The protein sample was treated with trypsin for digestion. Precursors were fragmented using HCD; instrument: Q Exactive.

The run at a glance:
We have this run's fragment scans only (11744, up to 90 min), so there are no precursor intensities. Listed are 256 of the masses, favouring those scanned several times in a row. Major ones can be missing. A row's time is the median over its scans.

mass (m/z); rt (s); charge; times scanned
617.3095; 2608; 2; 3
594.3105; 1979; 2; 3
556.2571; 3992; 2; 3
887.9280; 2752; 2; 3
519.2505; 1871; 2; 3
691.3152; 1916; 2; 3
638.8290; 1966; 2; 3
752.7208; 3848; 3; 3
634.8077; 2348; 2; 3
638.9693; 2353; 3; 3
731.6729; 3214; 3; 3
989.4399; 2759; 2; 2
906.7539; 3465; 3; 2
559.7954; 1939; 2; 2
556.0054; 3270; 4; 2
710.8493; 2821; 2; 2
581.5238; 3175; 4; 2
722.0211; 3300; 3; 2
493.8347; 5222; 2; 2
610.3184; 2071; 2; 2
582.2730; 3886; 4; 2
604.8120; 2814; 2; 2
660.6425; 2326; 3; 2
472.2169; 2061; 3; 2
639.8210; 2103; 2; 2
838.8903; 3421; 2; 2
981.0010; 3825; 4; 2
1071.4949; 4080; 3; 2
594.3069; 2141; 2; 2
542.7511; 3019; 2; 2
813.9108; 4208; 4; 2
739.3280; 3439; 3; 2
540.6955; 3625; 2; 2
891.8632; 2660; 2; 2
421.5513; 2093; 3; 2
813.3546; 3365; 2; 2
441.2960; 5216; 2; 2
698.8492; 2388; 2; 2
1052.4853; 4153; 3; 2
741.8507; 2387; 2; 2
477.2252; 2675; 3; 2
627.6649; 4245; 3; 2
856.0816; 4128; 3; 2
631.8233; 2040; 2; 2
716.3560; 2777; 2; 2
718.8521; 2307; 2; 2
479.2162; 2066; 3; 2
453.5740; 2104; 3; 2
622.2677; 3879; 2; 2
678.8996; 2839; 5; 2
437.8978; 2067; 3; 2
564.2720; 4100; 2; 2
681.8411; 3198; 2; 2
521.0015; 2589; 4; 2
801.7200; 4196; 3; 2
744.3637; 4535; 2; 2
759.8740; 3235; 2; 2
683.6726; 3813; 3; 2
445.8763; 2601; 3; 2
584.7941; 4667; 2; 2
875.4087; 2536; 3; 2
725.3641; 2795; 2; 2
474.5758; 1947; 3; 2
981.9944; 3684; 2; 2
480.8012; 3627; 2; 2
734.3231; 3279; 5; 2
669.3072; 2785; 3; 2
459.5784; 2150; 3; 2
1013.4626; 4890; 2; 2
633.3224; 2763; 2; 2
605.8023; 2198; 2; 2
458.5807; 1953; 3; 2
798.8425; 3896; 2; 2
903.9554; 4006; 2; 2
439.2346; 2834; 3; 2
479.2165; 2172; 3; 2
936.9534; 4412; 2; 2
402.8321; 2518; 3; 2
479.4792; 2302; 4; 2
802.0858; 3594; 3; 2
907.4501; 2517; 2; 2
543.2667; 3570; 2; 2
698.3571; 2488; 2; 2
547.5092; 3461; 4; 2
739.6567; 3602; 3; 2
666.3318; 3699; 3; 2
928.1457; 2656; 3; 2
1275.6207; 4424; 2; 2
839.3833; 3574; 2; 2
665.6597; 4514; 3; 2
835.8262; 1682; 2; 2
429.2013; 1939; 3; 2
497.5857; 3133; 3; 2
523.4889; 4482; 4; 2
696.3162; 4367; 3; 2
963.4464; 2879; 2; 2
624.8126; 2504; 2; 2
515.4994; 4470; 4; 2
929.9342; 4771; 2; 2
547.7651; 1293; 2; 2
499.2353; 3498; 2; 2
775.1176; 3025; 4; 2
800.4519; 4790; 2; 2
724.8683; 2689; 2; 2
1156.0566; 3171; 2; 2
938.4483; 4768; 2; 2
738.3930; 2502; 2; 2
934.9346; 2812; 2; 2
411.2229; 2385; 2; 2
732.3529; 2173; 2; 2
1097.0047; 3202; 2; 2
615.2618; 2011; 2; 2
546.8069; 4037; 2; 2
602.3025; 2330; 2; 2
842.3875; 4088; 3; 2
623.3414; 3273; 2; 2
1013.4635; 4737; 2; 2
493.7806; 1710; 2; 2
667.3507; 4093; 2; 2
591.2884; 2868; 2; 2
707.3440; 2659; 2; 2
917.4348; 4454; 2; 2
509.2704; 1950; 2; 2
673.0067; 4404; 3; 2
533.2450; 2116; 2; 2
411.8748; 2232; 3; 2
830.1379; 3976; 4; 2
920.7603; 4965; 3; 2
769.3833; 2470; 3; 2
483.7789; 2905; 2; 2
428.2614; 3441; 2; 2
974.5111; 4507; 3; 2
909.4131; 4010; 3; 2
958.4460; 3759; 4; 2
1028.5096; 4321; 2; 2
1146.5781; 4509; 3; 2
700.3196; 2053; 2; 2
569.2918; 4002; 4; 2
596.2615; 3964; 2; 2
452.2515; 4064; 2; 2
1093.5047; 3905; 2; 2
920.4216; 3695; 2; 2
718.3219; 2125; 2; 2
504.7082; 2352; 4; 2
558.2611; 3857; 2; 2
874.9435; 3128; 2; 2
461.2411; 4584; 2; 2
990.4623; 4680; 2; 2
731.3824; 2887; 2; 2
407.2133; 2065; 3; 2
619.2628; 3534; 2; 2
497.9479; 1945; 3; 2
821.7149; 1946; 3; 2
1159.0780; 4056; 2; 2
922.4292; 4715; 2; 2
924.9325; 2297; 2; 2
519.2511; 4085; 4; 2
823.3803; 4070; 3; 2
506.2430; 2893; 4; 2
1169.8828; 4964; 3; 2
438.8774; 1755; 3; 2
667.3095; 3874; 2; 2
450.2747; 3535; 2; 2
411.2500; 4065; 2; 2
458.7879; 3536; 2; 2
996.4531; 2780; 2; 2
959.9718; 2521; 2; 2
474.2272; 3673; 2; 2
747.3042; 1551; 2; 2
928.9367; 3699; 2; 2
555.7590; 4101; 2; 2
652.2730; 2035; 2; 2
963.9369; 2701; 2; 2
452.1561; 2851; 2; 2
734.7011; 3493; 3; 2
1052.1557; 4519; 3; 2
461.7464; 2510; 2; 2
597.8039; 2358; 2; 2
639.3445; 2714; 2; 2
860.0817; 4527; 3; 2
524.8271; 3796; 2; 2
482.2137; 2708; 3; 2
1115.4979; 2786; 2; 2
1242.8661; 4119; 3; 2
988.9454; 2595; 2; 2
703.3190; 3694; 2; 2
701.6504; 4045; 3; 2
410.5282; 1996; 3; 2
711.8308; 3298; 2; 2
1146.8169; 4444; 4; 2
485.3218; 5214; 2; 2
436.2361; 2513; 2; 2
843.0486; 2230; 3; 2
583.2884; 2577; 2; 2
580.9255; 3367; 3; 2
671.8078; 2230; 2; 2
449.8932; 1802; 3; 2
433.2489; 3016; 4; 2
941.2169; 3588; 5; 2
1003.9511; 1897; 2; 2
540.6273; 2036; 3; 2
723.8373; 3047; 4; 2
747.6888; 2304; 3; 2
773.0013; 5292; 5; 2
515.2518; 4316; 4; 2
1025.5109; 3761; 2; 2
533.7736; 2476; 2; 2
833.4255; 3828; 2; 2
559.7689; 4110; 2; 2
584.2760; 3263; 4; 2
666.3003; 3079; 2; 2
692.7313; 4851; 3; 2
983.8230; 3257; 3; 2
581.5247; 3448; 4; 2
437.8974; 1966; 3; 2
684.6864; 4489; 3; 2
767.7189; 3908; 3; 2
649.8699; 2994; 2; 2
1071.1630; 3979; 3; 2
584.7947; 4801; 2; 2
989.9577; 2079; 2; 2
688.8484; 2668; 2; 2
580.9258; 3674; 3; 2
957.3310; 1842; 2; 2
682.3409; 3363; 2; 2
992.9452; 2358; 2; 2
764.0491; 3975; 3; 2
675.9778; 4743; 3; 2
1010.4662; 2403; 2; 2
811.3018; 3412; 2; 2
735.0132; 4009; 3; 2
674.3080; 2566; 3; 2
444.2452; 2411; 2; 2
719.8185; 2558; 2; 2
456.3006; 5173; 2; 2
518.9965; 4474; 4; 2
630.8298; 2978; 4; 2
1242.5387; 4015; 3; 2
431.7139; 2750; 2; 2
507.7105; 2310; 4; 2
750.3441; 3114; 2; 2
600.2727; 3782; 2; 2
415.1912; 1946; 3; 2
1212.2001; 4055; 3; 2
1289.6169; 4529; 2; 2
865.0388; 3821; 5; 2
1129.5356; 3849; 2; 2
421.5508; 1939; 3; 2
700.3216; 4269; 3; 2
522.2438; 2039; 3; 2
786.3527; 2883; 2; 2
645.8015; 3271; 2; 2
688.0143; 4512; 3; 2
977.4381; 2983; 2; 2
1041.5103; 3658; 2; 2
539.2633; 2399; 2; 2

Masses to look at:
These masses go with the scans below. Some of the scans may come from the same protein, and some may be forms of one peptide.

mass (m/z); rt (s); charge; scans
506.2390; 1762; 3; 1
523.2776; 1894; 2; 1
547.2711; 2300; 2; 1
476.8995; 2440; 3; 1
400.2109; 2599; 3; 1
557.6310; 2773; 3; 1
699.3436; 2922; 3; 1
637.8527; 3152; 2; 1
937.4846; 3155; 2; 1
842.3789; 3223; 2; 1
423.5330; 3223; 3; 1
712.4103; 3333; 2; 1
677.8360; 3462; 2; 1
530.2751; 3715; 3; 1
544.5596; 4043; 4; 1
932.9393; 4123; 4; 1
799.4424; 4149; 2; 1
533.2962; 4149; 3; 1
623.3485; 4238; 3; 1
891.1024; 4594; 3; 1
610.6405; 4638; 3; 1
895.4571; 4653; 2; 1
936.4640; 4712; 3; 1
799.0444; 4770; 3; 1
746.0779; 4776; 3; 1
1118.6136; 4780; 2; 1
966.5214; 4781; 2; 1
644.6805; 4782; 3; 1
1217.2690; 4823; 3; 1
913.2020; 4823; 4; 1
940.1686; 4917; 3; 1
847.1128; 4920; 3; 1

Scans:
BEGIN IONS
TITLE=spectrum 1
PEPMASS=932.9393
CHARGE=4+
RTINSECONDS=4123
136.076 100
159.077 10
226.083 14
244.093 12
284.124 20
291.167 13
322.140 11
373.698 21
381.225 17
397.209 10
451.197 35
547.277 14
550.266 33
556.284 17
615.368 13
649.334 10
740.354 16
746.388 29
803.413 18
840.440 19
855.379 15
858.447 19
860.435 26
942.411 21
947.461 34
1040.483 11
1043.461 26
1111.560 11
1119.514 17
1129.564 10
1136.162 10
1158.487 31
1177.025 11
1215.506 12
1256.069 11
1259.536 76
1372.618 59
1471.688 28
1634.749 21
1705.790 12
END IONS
Fragment matches:
- y3, 381.225
- y6, 740.354
- y7, 855.379
- y8, 942.411
- y9, 1043.461
- y10, 1158.487
- y11, 1259.536
- y12, 1372.618
- y13, 1471.688
- y14, 1634.749
- y15, 1705.790
- y18 2+, 1040.483
- y21 2+, 1177.025
- y23 2+, 1256.069
- b2, 244.093
- b8, 858.447
- b2-H2O, 226.083
- b8-H2O, 840.440
- b11-H2O, 1129.564
- int GT, 159.077
- Imm-Y, 136.076
Proposed peptide: ENPPHIAVSTTAGTGSETSWAYVITDTSDMNNPHK
Reliability: 90%

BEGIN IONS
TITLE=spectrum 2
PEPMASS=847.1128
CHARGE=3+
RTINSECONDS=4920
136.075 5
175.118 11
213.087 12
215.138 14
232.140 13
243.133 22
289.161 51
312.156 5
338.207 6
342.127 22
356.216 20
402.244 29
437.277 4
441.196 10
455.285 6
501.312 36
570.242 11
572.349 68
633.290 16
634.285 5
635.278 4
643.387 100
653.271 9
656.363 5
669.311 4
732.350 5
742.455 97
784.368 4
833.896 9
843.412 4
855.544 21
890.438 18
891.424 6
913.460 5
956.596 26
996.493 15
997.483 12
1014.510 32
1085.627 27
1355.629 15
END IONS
Fragment matches:
- y1, 175.118
- y2, 232.140
- y3, 289.161
- y4, 402.244
- y5, 501.312
- y6, 572.349
- y7, 643.387
- y8, 742.455
- y9, 855.544
- y11, 1085.627
- b2, 243.133
- b3, 356.216
- b4, 455.285
- b6, 656.363
- b8, 913.460
- b9, 1014.510
- b12, 1355.629
- b3-H2O, 338.207
- b4-H2O, 437.277
- b9-H2O, 996.493
- b9-NH3, 997.483
- a2, 215.138
- int PD, 213.087
- int PDE, 342.127
- int PDEV, 441.196
- int PDEVE, 570.242
Proposed peptide: ELIVNSEQTPDEVETLVAAVLGGR
Reliability: 99%

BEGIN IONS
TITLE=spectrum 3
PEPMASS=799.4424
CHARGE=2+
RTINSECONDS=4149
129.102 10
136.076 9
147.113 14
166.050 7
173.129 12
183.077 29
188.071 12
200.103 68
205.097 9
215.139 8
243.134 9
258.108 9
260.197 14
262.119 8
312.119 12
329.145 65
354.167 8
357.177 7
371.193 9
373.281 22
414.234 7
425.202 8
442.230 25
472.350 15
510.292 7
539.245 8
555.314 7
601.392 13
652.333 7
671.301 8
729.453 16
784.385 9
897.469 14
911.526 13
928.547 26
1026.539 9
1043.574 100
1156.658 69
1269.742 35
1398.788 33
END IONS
Fragment matches:
- y1, 147.113
- y2, 260.197
- y3, 373.281
- y4, 472.350
- y5, 601.392
- y6, 729.453
- y8, 928.547
- y9, 1043.574
- y10, 1156.658
- y11, 1269.742
- y12, 1398.788
- b2, 200.103
- b3, 329.145
- b4, 442.230
- b5, 555.314
- y1-H2O, 129.102
- y8-NH3, 911.526
- y9-NH3, 1026.539
- b2-NH3, 183.077
- b3-NH3, 312.119
- b4-NH3, 425.202
- b6-H2O, 652.333
- a4, 414.234
- int EL-CO, 215.139
- int EL, 243.134
- int QE, 258.108
- int LDQ, 357.177
- int QEL, 371.193
Proposed peptide: AQELLDQAQEVLLK
Reliability: 99%

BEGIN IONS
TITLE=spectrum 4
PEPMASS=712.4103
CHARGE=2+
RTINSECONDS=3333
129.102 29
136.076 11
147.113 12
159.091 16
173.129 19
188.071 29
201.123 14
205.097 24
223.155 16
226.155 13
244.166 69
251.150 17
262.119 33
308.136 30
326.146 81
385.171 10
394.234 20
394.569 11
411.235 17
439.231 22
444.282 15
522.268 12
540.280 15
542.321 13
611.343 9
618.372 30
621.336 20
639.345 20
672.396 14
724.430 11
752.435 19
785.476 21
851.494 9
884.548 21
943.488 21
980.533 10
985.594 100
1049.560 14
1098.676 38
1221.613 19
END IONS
Fragment matches:
- y1, 147.113
- y2, 244.166
- y4, 444.282
- y6, 672.396
- y7, 785.476
- y8, 884.548
- y9, 985.594
- y10, 1098.676
- y11 2+, 618.372
- b3, 326.146
- b4, 439.231
- b5, 540.280
- b6, 639.345
- b7, 752.435
- b8, 851.494
- b9, 980.533
- y1-H2O, 129.102
- y2-H2O, 226.155
- b3-H2O, 308.136
- b5-H2O, 522.268
- b6-H2O, 621.336
- b10-H2O, 1049.560
- a4, 411.235
- int TV-CO, 173.129
- int TV, 201.123
- int HI-CO, 223.155
- int HI, 251.150
Proposed peptide: TSHITVIVESLPK
Reliability: 99%

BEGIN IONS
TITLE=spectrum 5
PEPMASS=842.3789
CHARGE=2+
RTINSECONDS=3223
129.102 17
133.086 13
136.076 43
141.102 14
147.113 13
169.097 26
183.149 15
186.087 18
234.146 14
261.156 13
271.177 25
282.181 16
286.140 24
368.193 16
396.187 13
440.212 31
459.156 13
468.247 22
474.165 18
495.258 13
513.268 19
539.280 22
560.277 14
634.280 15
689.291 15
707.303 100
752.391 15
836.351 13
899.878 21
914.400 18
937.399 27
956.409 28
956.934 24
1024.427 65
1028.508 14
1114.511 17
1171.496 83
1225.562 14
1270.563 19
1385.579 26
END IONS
Fragment matches:
- y1, 147.113
- y2, 234.146
- y6, 707.303
- y7, 836.351
- y8, 937.399
- y9, 1024.427
- y10, 1171.496
- y11, 1270.563
- y12, 1385.579
- b3, 186.087
- b6, 513.268
- y1-H2O, 129.102
- y6-H2O, 689.291
- b5-H2O, 396.187
- b6-H2O, 495.258
- int GLD, 286.140
- int PC[Carbamidomethyl]TD, 474.165
Proposed peptide: GAGLDVFSTEPC[Carbamidomethyl]TDSK
Reliability: 99%

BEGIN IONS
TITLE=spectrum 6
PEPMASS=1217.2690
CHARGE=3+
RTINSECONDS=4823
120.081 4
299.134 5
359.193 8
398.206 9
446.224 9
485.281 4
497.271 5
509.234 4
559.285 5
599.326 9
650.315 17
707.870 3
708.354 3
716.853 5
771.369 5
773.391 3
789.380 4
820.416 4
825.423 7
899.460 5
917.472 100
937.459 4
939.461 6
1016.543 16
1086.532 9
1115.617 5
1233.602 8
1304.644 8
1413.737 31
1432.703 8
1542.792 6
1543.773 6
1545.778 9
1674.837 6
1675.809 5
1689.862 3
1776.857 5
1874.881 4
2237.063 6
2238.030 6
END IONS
Fragment matches:
- y3, 359.193
- y4, 446.224
- y6, 650.315
- y8, 820.416
- y9, 917.472
- y10, 1016.543
- y11, 1115.617
- y14, 1413.737
- y15, 1542.792
- y16, 1689.862
- b4, 485.281
- b5, 599.326
- b7, 825.423
- b8, 939.461
- b9, 1086.532
- b10, 1233.602
- b11, 1304.644
- b12, 1432.703
- b12 2+, 716.853
- b13, 1545.778
- b13 2+, 773.391
- b14, 1674.837
- b16 2+, 937.459
- b19, 2237.063
- y9-H2O, 899.460
- int PSN, 299.134
- int PSNV, 398.206
- int PSNVV, 497.271
- int PGIGFS, 559.285
- Imm-F, 120.081
Proposed peptide: TLNRNPENFFAQIEQASFEPSNVVPGIGFSPDK
Reliability: 99%

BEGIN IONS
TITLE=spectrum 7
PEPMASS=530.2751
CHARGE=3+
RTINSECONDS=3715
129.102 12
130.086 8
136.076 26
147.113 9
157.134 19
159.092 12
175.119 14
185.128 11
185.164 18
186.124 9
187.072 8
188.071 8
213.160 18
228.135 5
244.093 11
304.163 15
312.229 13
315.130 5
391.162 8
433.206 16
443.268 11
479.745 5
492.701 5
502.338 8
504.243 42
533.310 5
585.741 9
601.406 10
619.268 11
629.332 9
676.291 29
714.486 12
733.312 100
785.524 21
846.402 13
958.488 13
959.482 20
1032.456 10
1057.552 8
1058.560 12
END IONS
Fragment matches:
- y1, 175.119
- y2, 304.163
- y3, 433.206
- y4, 504.243
- y5, 619.268
- y6, 676.291
- y7, 733.312
- y8, 846.402
- y10, 1032.456
- b2, 213.160
- b3, 312.229
- b4, 443.268
- a2, 185.164
- int GE, 187.072
- int IGG, 228.135
- int GDA, 244.093
Proposed peptide: VIVMIGEIGGDAEER at M+1
Reliability: 99%

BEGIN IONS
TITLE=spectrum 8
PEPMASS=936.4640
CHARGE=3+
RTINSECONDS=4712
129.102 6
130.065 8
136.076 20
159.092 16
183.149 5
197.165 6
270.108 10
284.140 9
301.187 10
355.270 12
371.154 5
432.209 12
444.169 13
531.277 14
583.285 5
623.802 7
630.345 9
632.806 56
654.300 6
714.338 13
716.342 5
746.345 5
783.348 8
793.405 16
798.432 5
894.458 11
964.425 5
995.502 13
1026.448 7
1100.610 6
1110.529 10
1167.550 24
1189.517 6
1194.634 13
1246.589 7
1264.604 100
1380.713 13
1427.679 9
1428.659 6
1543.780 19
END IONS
Fragment matches:
- y3, 301.187
- y5, 531.277
- y6, 630.345
- y7, 793.405
- y8, 894.458
- y9, 995.502
- y10, 1110.529
- y11, 1167.550
- y12, 1264.604
- y12 2+, 632.806
- y13, 1427.679
- y13 2+, 714.338
- b3, 355.270
- b6, 798.432
- b10, 1194.634
- b11, 1380.713
- b12, 1543.780
- y1-H2O, 129.102
- y12-H2O, 1246.589
- y12-H2O 2+, 623.802
- int PGD, 270.108
- int PW, 284.140
- int PGDT, 371.154
- int PWC[Carbamidomethyl], 444.169
- int PIEGW, 583.285
- int PIEGWY, 746.345
- int PWC[Carbamidomethyl]PIE, 783.348
- Imm-Y, 136.076
- Imm-W, 159.092
Proposed peptide: KILPWC[Carbamidomethyl]PIEGWYPGDTTYVTEGPK
Reliability: 99%

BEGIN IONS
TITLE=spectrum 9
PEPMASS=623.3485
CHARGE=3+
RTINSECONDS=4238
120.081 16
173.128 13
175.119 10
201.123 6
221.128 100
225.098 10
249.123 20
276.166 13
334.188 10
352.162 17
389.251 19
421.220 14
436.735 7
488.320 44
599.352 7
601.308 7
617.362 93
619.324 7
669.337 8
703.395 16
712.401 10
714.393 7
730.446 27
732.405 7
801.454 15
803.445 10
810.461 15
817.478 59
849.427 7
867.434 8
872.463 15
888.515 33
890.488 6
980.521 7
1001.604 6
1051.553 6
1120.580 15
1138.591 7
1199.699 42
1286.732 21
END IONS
Fragment matches:
- y1, 175.119
- y2, 276.166
- y3, 389.251
- y4, 488.320
- y5, 617.362
- y6, 730.446
- y7, 817.478
- y8, 888.515
- y9, 1001.604
- y11, 1199.699
- y12, 1286.732
- y13 2+, 712.401
- y15 2+, 810.461
- b2, 249.123
- b6, 669.337
- b8, 867.434
- b9, 980.521
- b10, 1051.553
- b11, 1138.591
- y5-H2O, 599.352
- y13-H2O 2+, 703.395
- y15-H2O 2+, 801.454
- b8-H2O, 849.427
- b11-H2O, 1120.580
- a2, 221.128
- int SI-CO, 173.128
- int SI, 201.123
- int HS, 225.098
- int PVH, 334.188
- int PVHS, 421.220
- int PVHSPT, 619.324
- Imm-F, 120.081
Proposed peptide: TFPVHSPTLASIEVLTR
Reliability: 99%

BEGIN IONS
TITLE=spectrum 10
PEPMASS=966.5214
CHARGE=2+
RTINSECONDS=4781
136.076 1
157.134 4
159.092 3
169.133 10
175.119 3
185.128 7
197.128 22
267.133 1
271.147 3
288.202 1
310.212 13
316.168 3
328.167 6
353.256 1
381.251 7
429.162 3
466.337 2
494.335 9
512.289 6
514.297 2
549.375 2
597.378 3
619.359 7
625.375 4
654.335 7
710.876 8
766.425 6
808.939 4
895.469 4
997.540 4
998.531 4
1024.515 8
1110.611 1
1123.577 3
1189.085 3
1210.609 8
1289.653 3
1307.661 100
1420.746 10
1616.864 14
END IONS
Fragment matches:
- y1, 175.119
- y2, 288.202
- y5, 619.359
- y6, 766.425
- y7, 895.469
- y8, 1024.515
- y9, 1123.577
- y10, 1210.609
- y11, 1307.661
- y11 2+, 654.335
- y12, 1420.746
- y12 2+, 710.876
- y14, 1616.864
- y14 2+, 808.939
- b2, 185.128
- b3, 316.168
- b5, 512.289
- b6, 625.375
- y11-H2O, 1289.653
- a2, 157.134
- a6, 597.378
- int PV-CO, 169.133
- int PV, 197.128
- int PVL, 310.212
- int MPV, 328.167
- Imm-Y, 136.076
Proposed peptide: ALMPVLPSVEEFPYAIR
Reliability: 99%

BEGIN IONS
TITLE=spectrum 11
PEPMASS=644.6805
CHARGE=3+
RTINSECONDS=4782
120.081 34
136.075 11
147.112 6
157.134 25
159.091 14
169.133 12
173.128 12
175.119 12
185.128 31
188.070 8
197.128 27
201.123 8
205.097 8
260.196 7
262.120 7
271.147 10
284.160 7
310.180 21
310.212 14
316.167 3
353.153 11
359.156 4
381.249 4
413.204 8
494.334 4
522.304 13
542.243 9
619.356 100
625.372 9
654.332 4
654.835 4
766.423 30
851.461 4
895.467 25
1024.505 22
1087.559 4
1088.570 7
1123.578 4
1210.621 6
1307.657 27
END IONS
The same neutral mass as scan 10, in a different charge state and at about the same time. Shared peaks include that scan's y5, y6, y7, y8, y9, y10, y11 and y11 2+.
Fragment matches:
- y1, 175.119
- y4, 522.304
- y5, 619.356
- y5 2+, 310.180
- y6, 766.423
- y7, 895.467
- y8, 1024.505
- y9, 1123.578
- y10, 1210.621
- y11, 1307.657
- y11 2+, 654.332
- b2, 185.128
- b3, 316.167
- b6, 625.372
- a2, 157.134
- int PV-CO, 169.133
- int PV, 197.128
- int PSV, 284.160
- int PVL, 310.212
- int PSVE, 413.204
- int PSVEE, 542.243
- Imm-F, 120.081
- Imm-Y, 136.075
- y11 2+ isotope, 654.835
Proposed peptide: ALMPVLPSVEEFPYAIR
Reliability: 99%

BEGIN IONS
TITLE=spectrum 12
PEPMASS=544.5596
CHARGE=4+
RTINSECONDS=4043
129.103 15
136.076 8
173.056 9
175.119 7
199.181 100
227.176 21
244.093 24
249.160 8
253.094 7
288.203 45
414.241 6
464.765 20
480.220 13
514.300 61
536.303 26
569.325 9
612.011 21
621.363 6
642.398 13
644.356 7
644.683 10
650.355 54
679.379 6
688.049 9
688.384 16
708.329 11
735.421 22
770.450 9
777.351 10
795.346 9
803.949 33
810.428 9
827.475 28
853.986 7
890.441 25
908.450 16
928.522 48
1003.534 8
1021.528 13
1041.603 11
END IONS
Fragment matches:
- y1, 175.119
- y2, 288.203
- y4, 514.300
- y5, 642.398
- y6, 770.450
- y7, 827.475
- y7 2+, 414.241
- y8, 928.522
- y8 2+, 464.765
- y9, 1041.603
- y11 2+, 621.363
- y13 2+, 735.421
- y14 2+, 803.949
- y14 3+, 536.303
- y17 3+, 612.011
- y18 3+, 650.355
- y19 3+, 688.049
- b2, 227.176
- b6, 569.325
- b10, 1021.528
- b7-H2O, 688.384
- a2, 199.181
- int N[Deamidated]G, 173.056
- int N[Deamidated]GA, 244.093
- int HD, 253.094
Proposed peptide: LIN[Deamidated]GAVHDLSLITGQKPEIR
Reliability: 90%

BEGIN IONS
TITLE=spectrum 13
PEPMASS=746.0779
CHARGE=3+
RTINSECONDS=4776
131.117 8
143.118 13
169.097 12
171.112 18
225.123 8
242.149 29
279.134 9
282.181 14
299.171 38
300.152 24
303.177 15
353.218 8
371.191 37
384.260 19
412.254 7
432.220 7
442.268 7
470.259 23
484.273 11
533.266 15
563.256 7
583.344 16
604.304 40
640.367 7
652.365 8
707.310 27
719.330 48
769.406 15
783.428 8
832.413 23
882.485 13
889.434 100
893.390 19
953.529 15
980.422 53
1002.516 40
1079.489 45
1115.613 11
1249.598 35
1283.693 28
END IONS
Fragment matches:
- y2, 303.177
- y3, 432.220
- y4, 533.266
- y5, 604.304
- y6, 719.330
- y7, 832.413
- y8, 889.434
- y9, 1002.516
- y12, 1283.693
- b2, 171.112
- b3, 300.152
- b4, 371.191
- b5, 470.259
- b6, 583.344
- b7, 640.367
- b8, 769.406
- b9, 882.485
- b10, 953.529
- a2, 143.118
- a5, 442.268
- int AP, 169.097
- int IAP, 282.181
- int IAPA, 353.218
Proposed peptide: AVEAVLGEIAPAIIGIDATEQR
Reliability: 99%
Probable co-eluting peptide: LQGIVSWGSGC[Carbamidomethyl]AQK (2+), giving b2 242.149, b3 299.171, b4 412.254, y5 563.256, y7 707.310, y8 893.390, y9 980.422, y10 1079.489, y12 1249.598

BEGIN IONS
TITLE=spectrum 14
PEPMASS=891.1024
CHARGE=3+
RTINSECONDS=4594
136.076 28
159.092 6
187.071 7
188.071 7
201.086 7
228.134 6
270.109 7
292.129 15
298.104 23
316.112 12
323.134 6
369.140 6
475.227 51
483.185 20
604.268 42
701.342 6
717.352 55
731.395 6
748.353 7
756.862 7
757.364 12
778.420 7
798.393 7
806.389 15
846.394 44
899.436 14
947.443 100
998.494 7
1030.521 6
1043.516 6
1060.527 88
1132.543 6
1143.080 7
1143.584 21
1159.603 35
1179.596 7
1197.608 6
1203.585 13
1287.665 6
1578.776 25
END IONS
Fragment matches:
- y4, 475.227
- y5, 604.268
- y6, 717.352
- y7, 846.394
- y8, 947.443
- y9, 1060.527
- y10, 1159.603
- y11, 1287.665
- y14, 1578.776
- y21 2+, 1143.080
- b2, 187.071
- b3, 316.112
- b15 2+, 756.862
- b16 2+, 806.389
- b3-H2O, 298.104
- b4-H2O, 369.140
- b6-H2O, 483.185
- b12-H2O, 1132.543
- b13-H2O, 1203.585
- int EA, 201.086
- int QV, 228.134
- int YQ, 292.129
- Imm-Y, 136.076
- b15 2+ isotope, 757.364
Proposed peptide: EGEAGGITQHIGAYQVLTELEGNER
Reliability: 99%

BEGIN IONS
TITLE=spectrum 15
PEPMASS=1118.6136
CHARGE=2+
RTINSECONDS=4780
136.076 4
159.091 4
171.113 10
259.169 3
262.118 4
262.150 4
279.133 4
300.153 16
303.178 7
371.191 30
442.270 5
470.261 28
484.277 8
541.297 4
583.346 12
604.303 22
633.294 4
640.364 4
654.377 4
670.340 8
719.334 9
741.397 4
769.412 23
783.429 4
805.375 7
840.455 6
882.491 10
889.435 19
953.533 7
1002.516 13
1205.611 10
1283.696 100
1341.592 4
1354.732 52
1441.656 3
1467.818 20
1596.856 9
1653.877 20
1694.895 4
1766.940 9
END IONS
Same neutral mass as scan 13, at another charge and at about the same time. Shared peaks include that scan's b9, b10, y2, y5, y6, y8, y9 and y12.
Fragment matches:
- y2, 303.178
- y5, 604.303
- y6, 719.334
- y8, 889.435
- y9, 1002.516
- y12, 1283.696
- y13, 1354.732
- y14, 1467.818
- y15, 1596.856
- y16, 1653.877
- y17, 1766.940
- b2, 171.113
- b3, 300.153
- b4, 371.191
- b5, 470.261
- b6, 583.346
- b7, 640.364
- b8, 769.412
- b9, 882.491
- b10, 953.533
Proposed peptide: AVEAVLGEIAPAIIGIDATEQR
Reliability: 99%

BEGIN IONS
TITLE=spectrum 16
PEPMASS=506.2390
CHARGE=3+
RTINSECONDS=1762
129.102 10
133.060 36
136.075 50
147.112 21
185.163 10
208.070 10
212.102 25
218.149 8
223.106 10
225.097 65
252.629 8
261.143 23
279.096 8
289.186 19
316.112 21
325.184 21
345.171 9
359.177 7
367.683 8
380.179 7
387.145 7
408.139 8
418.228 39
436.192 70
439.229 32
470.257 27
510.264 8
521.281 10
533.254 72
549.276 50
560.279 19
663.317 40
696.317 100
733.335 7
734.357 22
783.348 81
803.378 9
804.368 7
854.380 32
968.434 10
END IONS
Fragment matches:
- y1, 147.112
- y2, 218.149
- y3, 289.186
- y4, 418.228
- y5, 533.254
- y6, 696.317
- y7, 783.348
- y8, 854.380
- y9, 968.434
- b2, 225.097
- b4, 436.192
- b5, 549.276
- b6, 663.317
- b7, 734.357
- b7 2+, 367.683
- y1-H2O, 129.102
- b8-H2O, 803.378
- b8-NH3, 804.368
- a5, 521.281
- int PN, 212.102
- int YD, 279.096
- int DEA, 316.112
- int PNI, 325.184
- int YDE, 408.139
- int PNIN, 439.229
- int PNINA, 510.264
- Imm-Y, 136.075
Proposed peptide: SHPNINASYDEAAK
Reliability: 99%

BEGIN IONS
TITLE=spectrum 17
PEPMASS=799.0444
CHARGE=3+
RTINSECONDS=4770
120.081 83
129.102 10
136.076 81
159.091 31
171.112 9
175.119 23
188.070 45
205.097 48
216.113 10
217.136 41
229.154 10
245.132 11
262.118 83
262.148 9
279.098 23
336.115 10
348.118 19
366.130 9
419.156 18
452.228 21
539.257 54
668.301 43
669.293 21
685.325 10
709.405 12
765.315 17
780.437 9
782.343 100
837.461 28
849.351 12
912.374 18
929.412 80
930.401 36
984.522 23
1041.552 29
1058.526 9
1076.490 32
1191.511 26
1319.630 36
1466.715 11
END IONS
Fragment matches:
- y1, 175.119
- y3, 452.228
- y4, 539.257
- y5, 668.301
- y6, 782.343
- y7, 929.412
- y8, 1076.490
- y9, 1191.511
- b2, 245.132
- b6, 709.405
- b7, 780.437
- b8, 837.461
- b9, 984.522
- b10, 1041.552
- b12, 1319.630
- b13, 1466.715
- y6-NH3, 765.315
- y7-NH3, 912.374
- a2, 217.136
- int GF, 205.097
- int FN, 262.118
- int YD, 279.098
- Imm-F, 120.081
- Imm-Y, 136.076
Proposed peptide: MLLLHTAGFGYDFFNESYNR
Reliability: 99%

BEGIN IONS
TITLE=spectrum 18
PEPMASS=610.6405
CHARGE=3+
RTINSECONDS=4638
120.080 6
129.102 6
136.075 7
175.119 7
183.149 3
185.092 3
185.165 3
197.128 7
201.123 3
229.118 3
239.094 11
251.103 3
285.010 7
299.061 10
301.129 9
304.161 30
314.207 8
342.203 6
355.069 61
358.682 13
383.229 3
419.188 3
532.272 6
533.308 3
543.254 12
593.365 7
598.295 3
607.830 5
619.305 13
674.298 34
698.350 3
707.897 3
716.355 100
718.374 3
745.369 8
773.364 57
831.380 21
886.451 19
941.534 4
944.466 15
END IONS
Fragment matches:
- y1, 175.119
- y2, 304.161
- y3, 419.188
- y4, 532.272
- y5, 619.305
- y6, 716.355
- y6 2+, 358.682
- y7, 831.380
- y8, 944.466
- b2, 301.129
- b4, 543.254
- b5, 674.298
- b6, 773.364
- b7, 886.451
- y6-H2O, 698.350
- a6, 745.369
- int PS, 185.092
- int SL, 201.123
- int LD, 229.118
- int ILD, 342.203
- Imm-Y, 136.075
Proposed peptide: HYELMVILDPSLDER
Reliability: 99%

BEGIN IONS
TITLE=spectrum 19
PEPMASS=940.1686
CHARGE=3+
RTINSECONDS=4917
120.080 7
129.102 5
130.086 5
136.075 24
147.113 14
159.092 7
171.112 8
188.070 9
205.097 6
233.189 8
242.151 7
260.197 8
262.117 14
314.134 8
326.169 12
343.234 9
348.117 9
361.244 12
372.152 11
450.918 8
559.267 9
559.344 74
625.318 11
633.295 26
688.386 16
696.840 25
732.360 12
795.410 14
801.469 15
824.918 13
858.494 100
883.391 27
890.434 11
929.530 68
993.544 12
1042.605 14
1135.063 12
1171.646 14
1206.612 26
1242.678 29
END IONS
Fragment matches:
- y1, 147.113
- y2, 260.197
- y3, 361.244
- y5, 559.344
- y6, 688.386
- y7, 801.469
- y8, 858.494
- y9, 929.530
- y10, 1042.605
- y11, 1171.646
- y12, 1242.678
- b9, 883.391
- b12, 1206.612
- b14 2+, 696.840
- y1-H2O, 129.102
- y1-NH3, 130.086
- y3-H2O, 343.234
- b6-H2O 2+, 262.117
- int LG, 171.112
- int LAG, 242.151
- int DPL, 326.169
Proposed peptide: GASHTSQVDPLLGELAAELAGIEPTTLK
Reliability: 99%

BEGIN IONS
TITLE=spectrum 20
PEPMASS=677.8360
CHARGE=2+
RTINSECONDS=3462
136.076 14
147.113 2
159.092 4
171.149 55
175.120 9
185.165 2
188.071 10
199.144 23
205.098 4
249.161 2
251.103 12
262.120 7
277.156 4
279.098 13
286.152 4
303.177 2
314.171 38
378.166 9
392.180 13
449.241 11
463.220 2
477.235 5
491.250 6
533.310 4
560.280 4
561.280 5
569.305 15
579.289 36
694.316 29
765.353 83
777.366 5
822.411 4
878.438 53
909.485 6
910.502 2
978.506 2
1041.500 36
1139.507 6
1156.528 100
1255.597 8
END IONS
Fragment matches:
- y1, 175.120
- y2, 303.177
- y4, 579.289
- y5, 694.316
- y6, 765.353
- y7, 878.438
- y8, 1041.500
- y9, 1156.528
- y10, 1255.597
- b2, 199.144
- b3, 314.171
- b4, 477.235
- y2-NH3, 286.152
- y4-H2O, 561.280
- y9-NH3, 1139.507
- a2, 171.149
- a4, 449.241
- int YL-CO, 249.161
- int DY-CO, 251.103
- int YL, 277.156
- int DY, 279.098
- int VDY, 378.166
- int DYL, 392.180
- int DYLA, 463.220
- int VDYL, 491.250
- Imm-Y, 136.076
Proposed peptide: VVDYLADEFQR
Reliability: 99%

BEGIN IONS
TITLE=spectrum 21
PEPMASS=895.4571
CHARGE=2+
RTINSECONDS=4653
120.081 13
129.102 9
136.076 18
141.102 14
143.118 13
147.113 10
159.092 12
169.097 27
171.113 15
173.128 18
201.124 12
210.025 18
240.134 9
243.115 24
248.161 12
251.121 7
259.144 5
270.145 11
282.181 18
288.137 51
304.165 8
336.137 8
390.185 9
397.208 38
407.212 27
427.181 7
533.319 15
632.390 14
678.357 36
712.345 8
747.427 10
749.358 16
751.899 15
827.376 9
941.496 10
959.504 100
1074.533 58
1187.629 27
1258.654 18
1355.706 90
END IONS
Fragment matches:
- y1, 147.113
- y2, 248.161
- y7, 747.427
- y9, 959.504
- y10, 1074.533
- y11, 1187.629
- y12, 1258.654
- y13, 1355.706
- y13 2+, 678.357
- y14 2+, 751.899
- b3, 288.137
- y9-H2O, 941.496
- a2, 129.102
- int PA-CO, 141.102
- int PA, 169.097
- int VT-CO, 173.128
- int VT, 201.124
- int PAI, 282.181
- int GMF, 336.137
- int PAID, 397.208
- int PDDV, 427.181
- Imm-F, 120.081
Proposed peptide: VGMFPAIDPDDVTALTK
Reliability: 99%

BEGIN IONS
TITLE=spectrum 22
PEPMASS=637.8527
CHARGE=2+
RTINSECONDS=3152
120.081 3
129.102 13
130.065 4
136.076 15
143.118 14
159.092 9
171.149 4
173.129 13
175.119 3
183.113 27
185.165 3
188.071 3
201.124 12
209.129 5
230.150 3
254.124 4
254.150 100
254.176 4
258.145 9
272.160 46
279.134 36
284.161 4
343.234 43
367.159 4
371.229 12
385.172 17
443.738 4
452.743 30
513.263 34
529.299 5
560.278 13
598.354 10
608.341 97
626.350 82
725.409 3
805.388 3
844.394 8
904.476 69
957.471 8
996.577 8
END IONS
Fragment matches:
- y2, 279.134
- y8, 904.476
- y8 2+, 452.743
- b2, 201.124
- b3, 272.160
- b4, 371.229
- b7, 626.350
- b10, 996.577
- y8-H2O 2+, 443.738
- b2-H2O, 183.113
- b3-H2O, 254.150
- b7-H2O, 608.341
- a2, 173.129
- a4, 343.234
- a7, 598.354
- int EK-CO, 230.150
- int EK, 258.145
- int PGTE, 385.172
- int PGTEK, 513.263
- Imm-Y, 136.076
Proposed peptide: LSAVPGTEKLPY
Reliability: 70%

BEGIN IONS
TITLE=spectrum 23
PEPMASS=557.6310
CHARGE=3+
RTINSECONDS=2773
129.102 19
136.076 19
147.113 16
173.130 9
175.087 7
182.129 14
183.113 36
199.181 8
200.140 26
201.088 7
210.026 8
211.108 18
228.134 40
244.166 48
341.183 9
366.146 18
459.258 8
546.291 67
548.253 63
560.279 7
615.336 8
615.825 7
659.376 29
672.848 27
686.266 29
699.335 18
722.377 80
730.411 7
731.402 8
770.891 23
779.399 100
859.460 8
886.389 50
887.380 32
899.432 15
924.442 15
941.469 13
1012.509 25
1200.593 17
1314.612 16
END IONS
Fragment matches:
- y1, 147.113
- y2, 244.166
- y4, 459.258
- y5, 546.291
- y6, 659.376
- y7, 730.411
- y8, 859.460
- y11 2+, 615.336
- y12 2+, 672.848
- y13 2+, 722.377
- y14 2+, 779.399
- b2, 228.134
- b8, 941.469
- b9, 1012.509
- y1-H2O, 129.102
- y3-NH3, 341.183
- y14-NH3 2+, 770.891
- b2-NH3, 211.108
- b8-NH3, 924.442
- a2, 200.140
- int EA, 201.088
Proposed peptide: INVDRVDEALSTNPK
Reliability: 99%

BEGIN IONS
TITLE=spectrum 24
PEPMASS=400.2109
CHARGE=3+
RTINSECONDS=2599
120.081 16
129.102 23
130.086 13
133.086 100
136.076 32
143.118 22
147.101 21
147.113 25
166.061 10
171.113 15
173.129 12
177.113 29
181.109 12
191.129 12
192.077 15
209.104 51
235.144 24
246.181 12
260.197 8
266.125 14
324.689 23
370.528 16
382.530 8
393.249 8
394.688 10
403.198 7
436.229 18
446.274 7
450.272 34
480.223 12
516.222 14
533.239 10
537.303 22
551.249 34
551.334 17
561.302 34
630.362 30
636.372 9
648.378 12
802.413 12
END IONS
Fragment matches:
- y1, 147.113
- y2, 246.181
- y3, 393.249
- y4, 450.272
- y6, 648.378
- y6 2+, 324.689
- b2, 209.104
- b3, 266.125
- b5, 436.229
- y1-H2O, 129.102
- y1-NH3, 130.086
- y6-H2O, 630.362
- y8-H2O, 802.413
- b9-H2O 2+, 394.688
- a2, 181.109
- int GL-CO, 143.118
- int GL, 171.113
- int PTGF, 403.198
- Imm-F, 120.081
Proposed peptide: AHGLGDPTGFVK
Reliability: 99%

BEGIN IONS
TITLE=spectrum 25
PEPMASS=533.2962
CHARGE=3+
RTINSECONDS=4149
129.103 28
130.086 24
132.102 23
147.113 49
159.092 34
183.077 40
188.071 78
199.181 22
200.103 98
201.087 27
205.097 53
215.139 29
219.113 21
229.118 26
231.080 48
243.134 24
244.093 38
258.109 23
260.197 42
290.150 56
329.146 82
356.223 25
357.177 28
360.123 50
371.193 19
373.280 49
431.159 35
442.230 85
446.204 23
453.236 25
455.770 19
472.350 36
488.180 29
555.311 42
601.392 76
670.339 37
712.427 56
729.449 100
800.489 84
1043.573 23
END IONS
Same neutral mass as scan 3, in a different charge state and at about the same time. The peaks in common include that scan's b5, y1, y2, y3, y4, y5, y6 and y9.
Fragment matches:
- y1, 147.113
- y2, 260.197
- y3, 373.280
- y4, 472.350
- y5, 601.392
- y6, 729.449
- y7, 800.489
- y9, 1043.573
- b2, 200.103
- b3, 329.146
- b4, 442.230
- b5, 555.311
- b6, 670.339
- y1-H2O, 129.103
- y1-NH3, 130.086
- y6-NH3, 712.427
- y6-H2O 2+, 356.223
- y8-H2O 2+, 455.770
- b2-NH3, 183.077
- int EL-CO, 215.139
- int LD, 229.118
- int EL, 243.134
- int DQ, 244.093
- int QE, 258.109
- int LDQ, 357.177
- int QEL, 371.193
Proposed peptide: AQELLDQAQEVLLK
Reliability: 99%

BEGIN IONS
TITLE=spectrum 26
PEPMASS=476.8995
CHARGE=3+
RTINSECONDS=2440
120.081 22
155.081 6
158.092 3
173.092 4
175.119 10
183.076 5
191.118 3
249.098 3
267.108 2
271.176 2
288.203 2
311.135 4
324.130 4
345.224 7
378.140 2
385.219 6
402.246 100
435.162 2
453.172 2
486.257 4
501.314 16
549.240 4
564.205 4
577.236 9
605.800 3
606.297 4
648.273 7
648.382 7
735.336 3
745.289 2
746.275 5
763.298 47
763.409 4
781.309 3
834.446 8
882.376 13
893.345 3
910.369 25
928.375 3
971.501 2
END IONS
Fragment matches:
- y1, 175.119
- y2, 288.203
- y3, 345.224
- y4, 402.246
- y5, 501.314
- y6, 648.382
- y7, 763.409
- y8, 834.446
- y9, 971.501
- y9 2+, 486.257
- b7, 781.309
- b8, 928.375
- y1-NH3, 158.092
- y2-NH3, 271.176
- y4-NH3, 385.219
- y11-H2O 2+, 605.800
- y11-NH3 2+, 606.297
- b2-H2O, 183.076
- b3-H2O, 311.135
- b5-H2O, 577.236
- b6-H2O, 648.273
- b7-H2O, 763.298
- b8-H2O, 910.369
- a2, 173.092
- int EH-H2O, 249.098
- int EH, 267.108
- int HAD, 324.130
- int EHAD, 453.172
- Imm-F, 120.081
Proposed peptide: EAQEHADFVGGLR
Reliability: 99%

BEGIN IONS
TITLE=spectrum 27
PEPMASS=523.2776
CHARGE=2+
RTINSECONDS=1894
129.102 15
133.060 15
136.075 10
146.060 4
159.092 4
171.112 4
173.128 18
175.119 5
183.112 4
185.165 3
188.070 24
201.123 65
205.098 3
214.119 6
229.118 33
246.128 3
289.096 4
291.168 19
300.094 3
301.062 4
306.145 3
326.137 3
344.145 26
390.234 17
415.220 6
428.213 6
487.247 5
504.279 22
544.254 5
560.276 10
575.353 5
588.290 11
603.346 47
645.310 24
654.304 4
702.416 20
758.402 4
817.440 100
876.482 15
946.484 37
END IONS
Fragment matches:
- y3, 291.168
- y4, 390.234
- y5, 504.279
- y6, 603.346
- y7, 702.416
- y8, 817.440
- y9, 946.484
- b2, 229.118
- b3, 344.145
- y1-H2O, 129.102
- y5-NH3, 487.247
- b3-H2O, 326.137
- a2, 201.123
- int VN, 214.119
- int DVVN, 428.213
Proposed peptide: VEDVVNVGSK
Reliability: 99%

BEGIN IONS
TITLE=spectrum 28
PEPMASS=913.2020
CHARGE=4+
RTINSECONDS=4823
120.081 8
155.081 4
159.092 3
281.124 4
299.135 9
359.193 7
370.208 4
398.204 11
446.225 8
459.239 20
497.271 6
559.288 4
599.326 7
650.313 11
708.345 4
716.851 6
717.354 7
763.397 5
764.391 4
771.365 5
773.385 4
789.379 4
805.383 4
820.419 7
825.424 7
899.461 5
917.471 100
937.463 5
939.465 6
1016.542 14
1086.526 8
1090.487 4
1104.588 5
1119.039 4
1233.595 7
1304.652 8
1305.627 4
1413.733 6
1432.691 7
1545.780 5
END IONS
Same neutral mass as scan 6, in a different charge state and at about the same time. Shared peaks include that scan's b16 2+, y3, y4, y6, y8, y9, y10 and y14.
Fragment matches:
- y3, 359.193
- y4, 446.225
- y6, 650.313
- y7, 763.397
- y8, 820.419
- y9, 917.471
- y9 2+, 459.239
- y10, 1016.542
- y14, 1413.733
- b5, 599.326
- b7, 825.424
- b8, 939.465
- b9, 1086.526
- b10, 1233.595
- b11, 1304.652
- b12, 1432.691
- b12 2+, 716.851
- b13, 1545.780
- b13 2+, 773.385
- b16 2+, 937.463
- b19 2+, 1119.039
- y9-H2O, 899.461
- b12-NH3 2+, 708.345
- b13-H2O 2+, 764.391
- int PG, 155.081
- int PSN-H2O, 281.124
- int PSN, 299.135
- int PSNV, 398.204
- int PSNVV, 497.271
- int PGIGFS, 559.288
- Imm-F, 120.081
- b12 2+ isotope, 717.354
Proposed peptide: TLNRNPENFFAQIEQASFEPSNVVPGIGFSPDK
Reliability: 99%

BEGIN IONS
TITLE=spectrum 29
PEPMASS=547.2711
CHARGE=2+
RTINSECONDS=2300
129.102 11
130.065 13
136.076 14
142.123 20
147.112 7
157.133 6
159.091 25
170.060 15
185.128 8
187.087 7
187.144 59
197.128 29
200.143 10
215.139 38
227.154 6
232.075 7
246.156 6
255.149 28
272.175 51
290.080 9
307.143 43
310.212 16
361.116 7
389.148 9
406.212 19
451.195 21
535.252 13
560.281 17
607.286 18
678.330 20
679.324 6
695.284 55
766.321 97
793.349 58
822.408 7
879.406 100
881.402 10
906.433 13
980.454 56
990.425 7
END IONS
Fragment matches:
- y1, 147.112
- y2, 307.143
- y3, 406.212
- y4, 535.252
- y5, 695.284
- y6, 766.321
- y7, 879.406
- y8, 980.454
- b2, 215.139
- y1-H2O, 129.102
- b2-H2O, 197.128
- b3-H2O, 310.212
- a2, 187.144
- int LA-CO, 157.133
- int LA, 185.128
- int AC[Carbamidomethyl], 232.075
- int C[Carbamidomethyl]E, 290.080
- int AC[Carbamidomethyl]E, 361.116
- int C[Carbamidomethyl]EV, 389.148
Proposed peptide: ITLAC[Carbamidomethyl]EVC[Carbamidomethyl]K
Reliability: 99%
Probable co-eluting peptide: WIDAGVGC[Carbamidomethyl]SK (2+), giving y4 451.195, y6 607.286, y8 793.349, y9 906.433

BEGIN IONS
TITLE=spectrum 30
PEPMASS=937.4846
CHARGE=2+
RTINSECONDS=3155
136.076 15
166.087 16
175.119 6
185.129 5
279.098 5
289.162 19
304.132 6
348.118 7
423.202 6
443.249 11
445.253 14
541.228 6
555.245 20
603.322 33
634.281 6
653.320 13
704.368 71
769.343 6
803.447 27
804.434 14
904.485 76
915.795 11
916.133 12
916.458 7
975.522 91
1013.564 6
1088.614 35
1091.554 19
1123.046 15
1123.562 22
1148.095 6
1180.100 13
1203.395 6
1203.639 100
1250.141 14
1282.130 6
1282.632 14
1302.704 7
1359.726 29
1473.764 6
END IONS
Fragment matches:
- y1, 175.119
- y3, 289.162
- y5, 445.253
- y7, 603.322
- y8, 704.368
- y9, 803.447
- y10, 904.485
- y11, 975.522
- y12, 1088.614
- y13, 1203.639
- y14, 1302.704
- y15, 1359.726
- y16, 1473.764
- b2, 185.129
- b6-NH3, 555.245
- b8-NH3, 769.343
Proposed peptide: LATDNGVDLATVTGTGVGGR
Reliability: 99%

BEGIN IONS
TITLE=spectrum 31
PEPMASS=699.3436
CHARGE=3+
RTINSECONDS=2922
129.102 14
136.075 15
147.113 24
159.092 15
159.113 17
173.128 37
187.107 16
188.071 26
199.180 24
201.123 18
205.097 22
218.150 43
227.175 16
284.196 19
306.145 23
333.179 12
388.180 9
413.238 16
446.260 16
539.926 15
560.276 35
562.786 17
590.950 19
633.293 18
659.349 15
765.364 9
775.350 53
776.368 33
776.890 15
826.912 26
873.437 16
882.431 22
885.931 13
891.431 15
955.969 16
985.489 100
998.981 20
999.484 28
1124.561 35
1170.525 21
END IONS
Fragment matches:
- y1, 147.113
- y2, 218.150
- y3, 333.179
- y4, 446.260
- y10, 1124.561
- y10 2+, 562.786
- y15 2+, 826.912
- y18 2+, 998.981
- b2, 187.107
- b16 2+, 882.431
- y1-H2O, 129.102
- y2-NH3, 201.123
- a2, 159.113
- y18 2+ isotope, 999.484
Proposed peptide: VSEQTNEALHNAQIDLDAK
Reliability: 90%

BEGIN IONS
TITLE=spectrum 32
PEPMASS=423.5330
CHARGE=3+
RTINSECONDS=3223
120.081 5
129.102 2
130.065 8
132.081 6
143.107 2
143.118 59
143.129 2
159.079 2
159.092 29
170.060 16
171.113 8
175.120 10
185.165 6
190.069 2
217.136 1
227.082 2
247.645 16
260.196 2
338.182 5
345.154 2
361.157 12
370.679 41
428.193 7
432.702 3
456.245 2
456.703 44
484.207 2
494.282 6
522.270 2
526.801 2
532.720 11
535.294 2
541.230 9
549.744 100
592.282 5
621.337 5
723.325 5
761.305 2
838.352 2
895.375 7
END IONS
Fragment matches:
- y1, 175.120
- y2, 338.182
- y3, 494.282
- y3 2+, 247.645
- y5 2+, 370.679
- y6 2+, 428.193
- y7 2+, 456.703
- y8 2+, 549.744
- b2, 171.113
- y4-NH3, 592.282
- y5-NH3, 723.325
- y6-NH3, 838.352
- y7-NH3, 895.375
- y8-NH3 2+, 541.230
- a2, 143.118
- Imm-W, 159.092
Proposed peptide: GIWGDMDRYR
Reliability: 99%

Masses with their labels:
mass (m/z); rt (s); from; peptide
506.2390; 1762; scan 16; SHPNINASYDEAAK
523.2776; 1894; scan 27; VEDVVNVGSK
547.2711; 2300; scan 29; ITLAC[Carbamidomethyl]EVC[Carbamidomethyl]K
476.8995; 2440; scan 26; EAQEHADFVGGLR
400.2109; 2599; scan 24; AHGLGDPTGFVK
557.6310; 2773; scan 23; INVDRVDEALSTNPK
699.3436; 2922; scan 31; VSEQTNEALHNAQIDLDAK
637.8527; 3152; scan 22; LSAVPGTEKLPY (uncertain)
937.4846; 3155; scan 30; LATDNGVDLATVTGTGVGGR
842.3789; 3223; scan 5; GAGLDVFSTEPC[Carbamidomethyl]TDSK
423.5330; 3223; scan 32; GIWGDMDRYR
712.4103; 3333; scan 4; TSHITVIVESLPK
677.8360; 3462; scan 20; VVDYLADEFQR
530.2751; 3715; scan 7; VIVMIGEIGGDAEER at M+1
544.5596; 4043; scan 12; LIN[Deamidated]GAVHDLSLITGQKPEIR
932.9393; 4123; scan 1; ENPPHIAVSTTAGTGSETSWAYVITDTSDMNNPHK
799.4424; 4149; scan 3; AQELLDQAQEVLLK
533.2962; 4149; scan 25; AQELLDQAQEVLLK
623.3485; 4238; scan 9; TFPVHSPTLASIEVLTR
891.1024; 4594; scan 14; EGEAGGITQHIGAYQVLTELEGNER
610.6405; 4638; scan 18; HYELMVILDPSLDER
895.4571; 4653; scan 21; VGMFPAIDPDDVTALTK
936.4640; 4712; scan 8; KILPWC[Carbamidomethyl]PIEGWYPGDTTYVTEGPK
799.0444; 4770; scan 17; MLLLHTAGFGYDFFNESYNR
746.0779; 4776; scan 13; AVEAVLGEIAPAIIGIDATEQR
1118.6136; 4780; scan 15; AVEAVLGEIAPAIIGIDATEQR
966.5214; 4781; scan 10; ALMPVLPSVEEFPYAIR
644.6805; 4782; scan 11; ALMPVLPSVEEFPYAIR
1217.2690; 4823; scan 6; TLNRNPENFFAQIEQASFEPSNVVPGIGFSPDK
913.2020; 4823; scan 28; TLNRNPENFFAQIEQASFEPSNVVPGIGFSPDK
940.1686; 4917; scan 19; GASHTSQVDPLLGELAAELAGIEPTTLK
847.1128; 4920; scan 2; ELIVNSEQTPDEVETLVAAVLGGR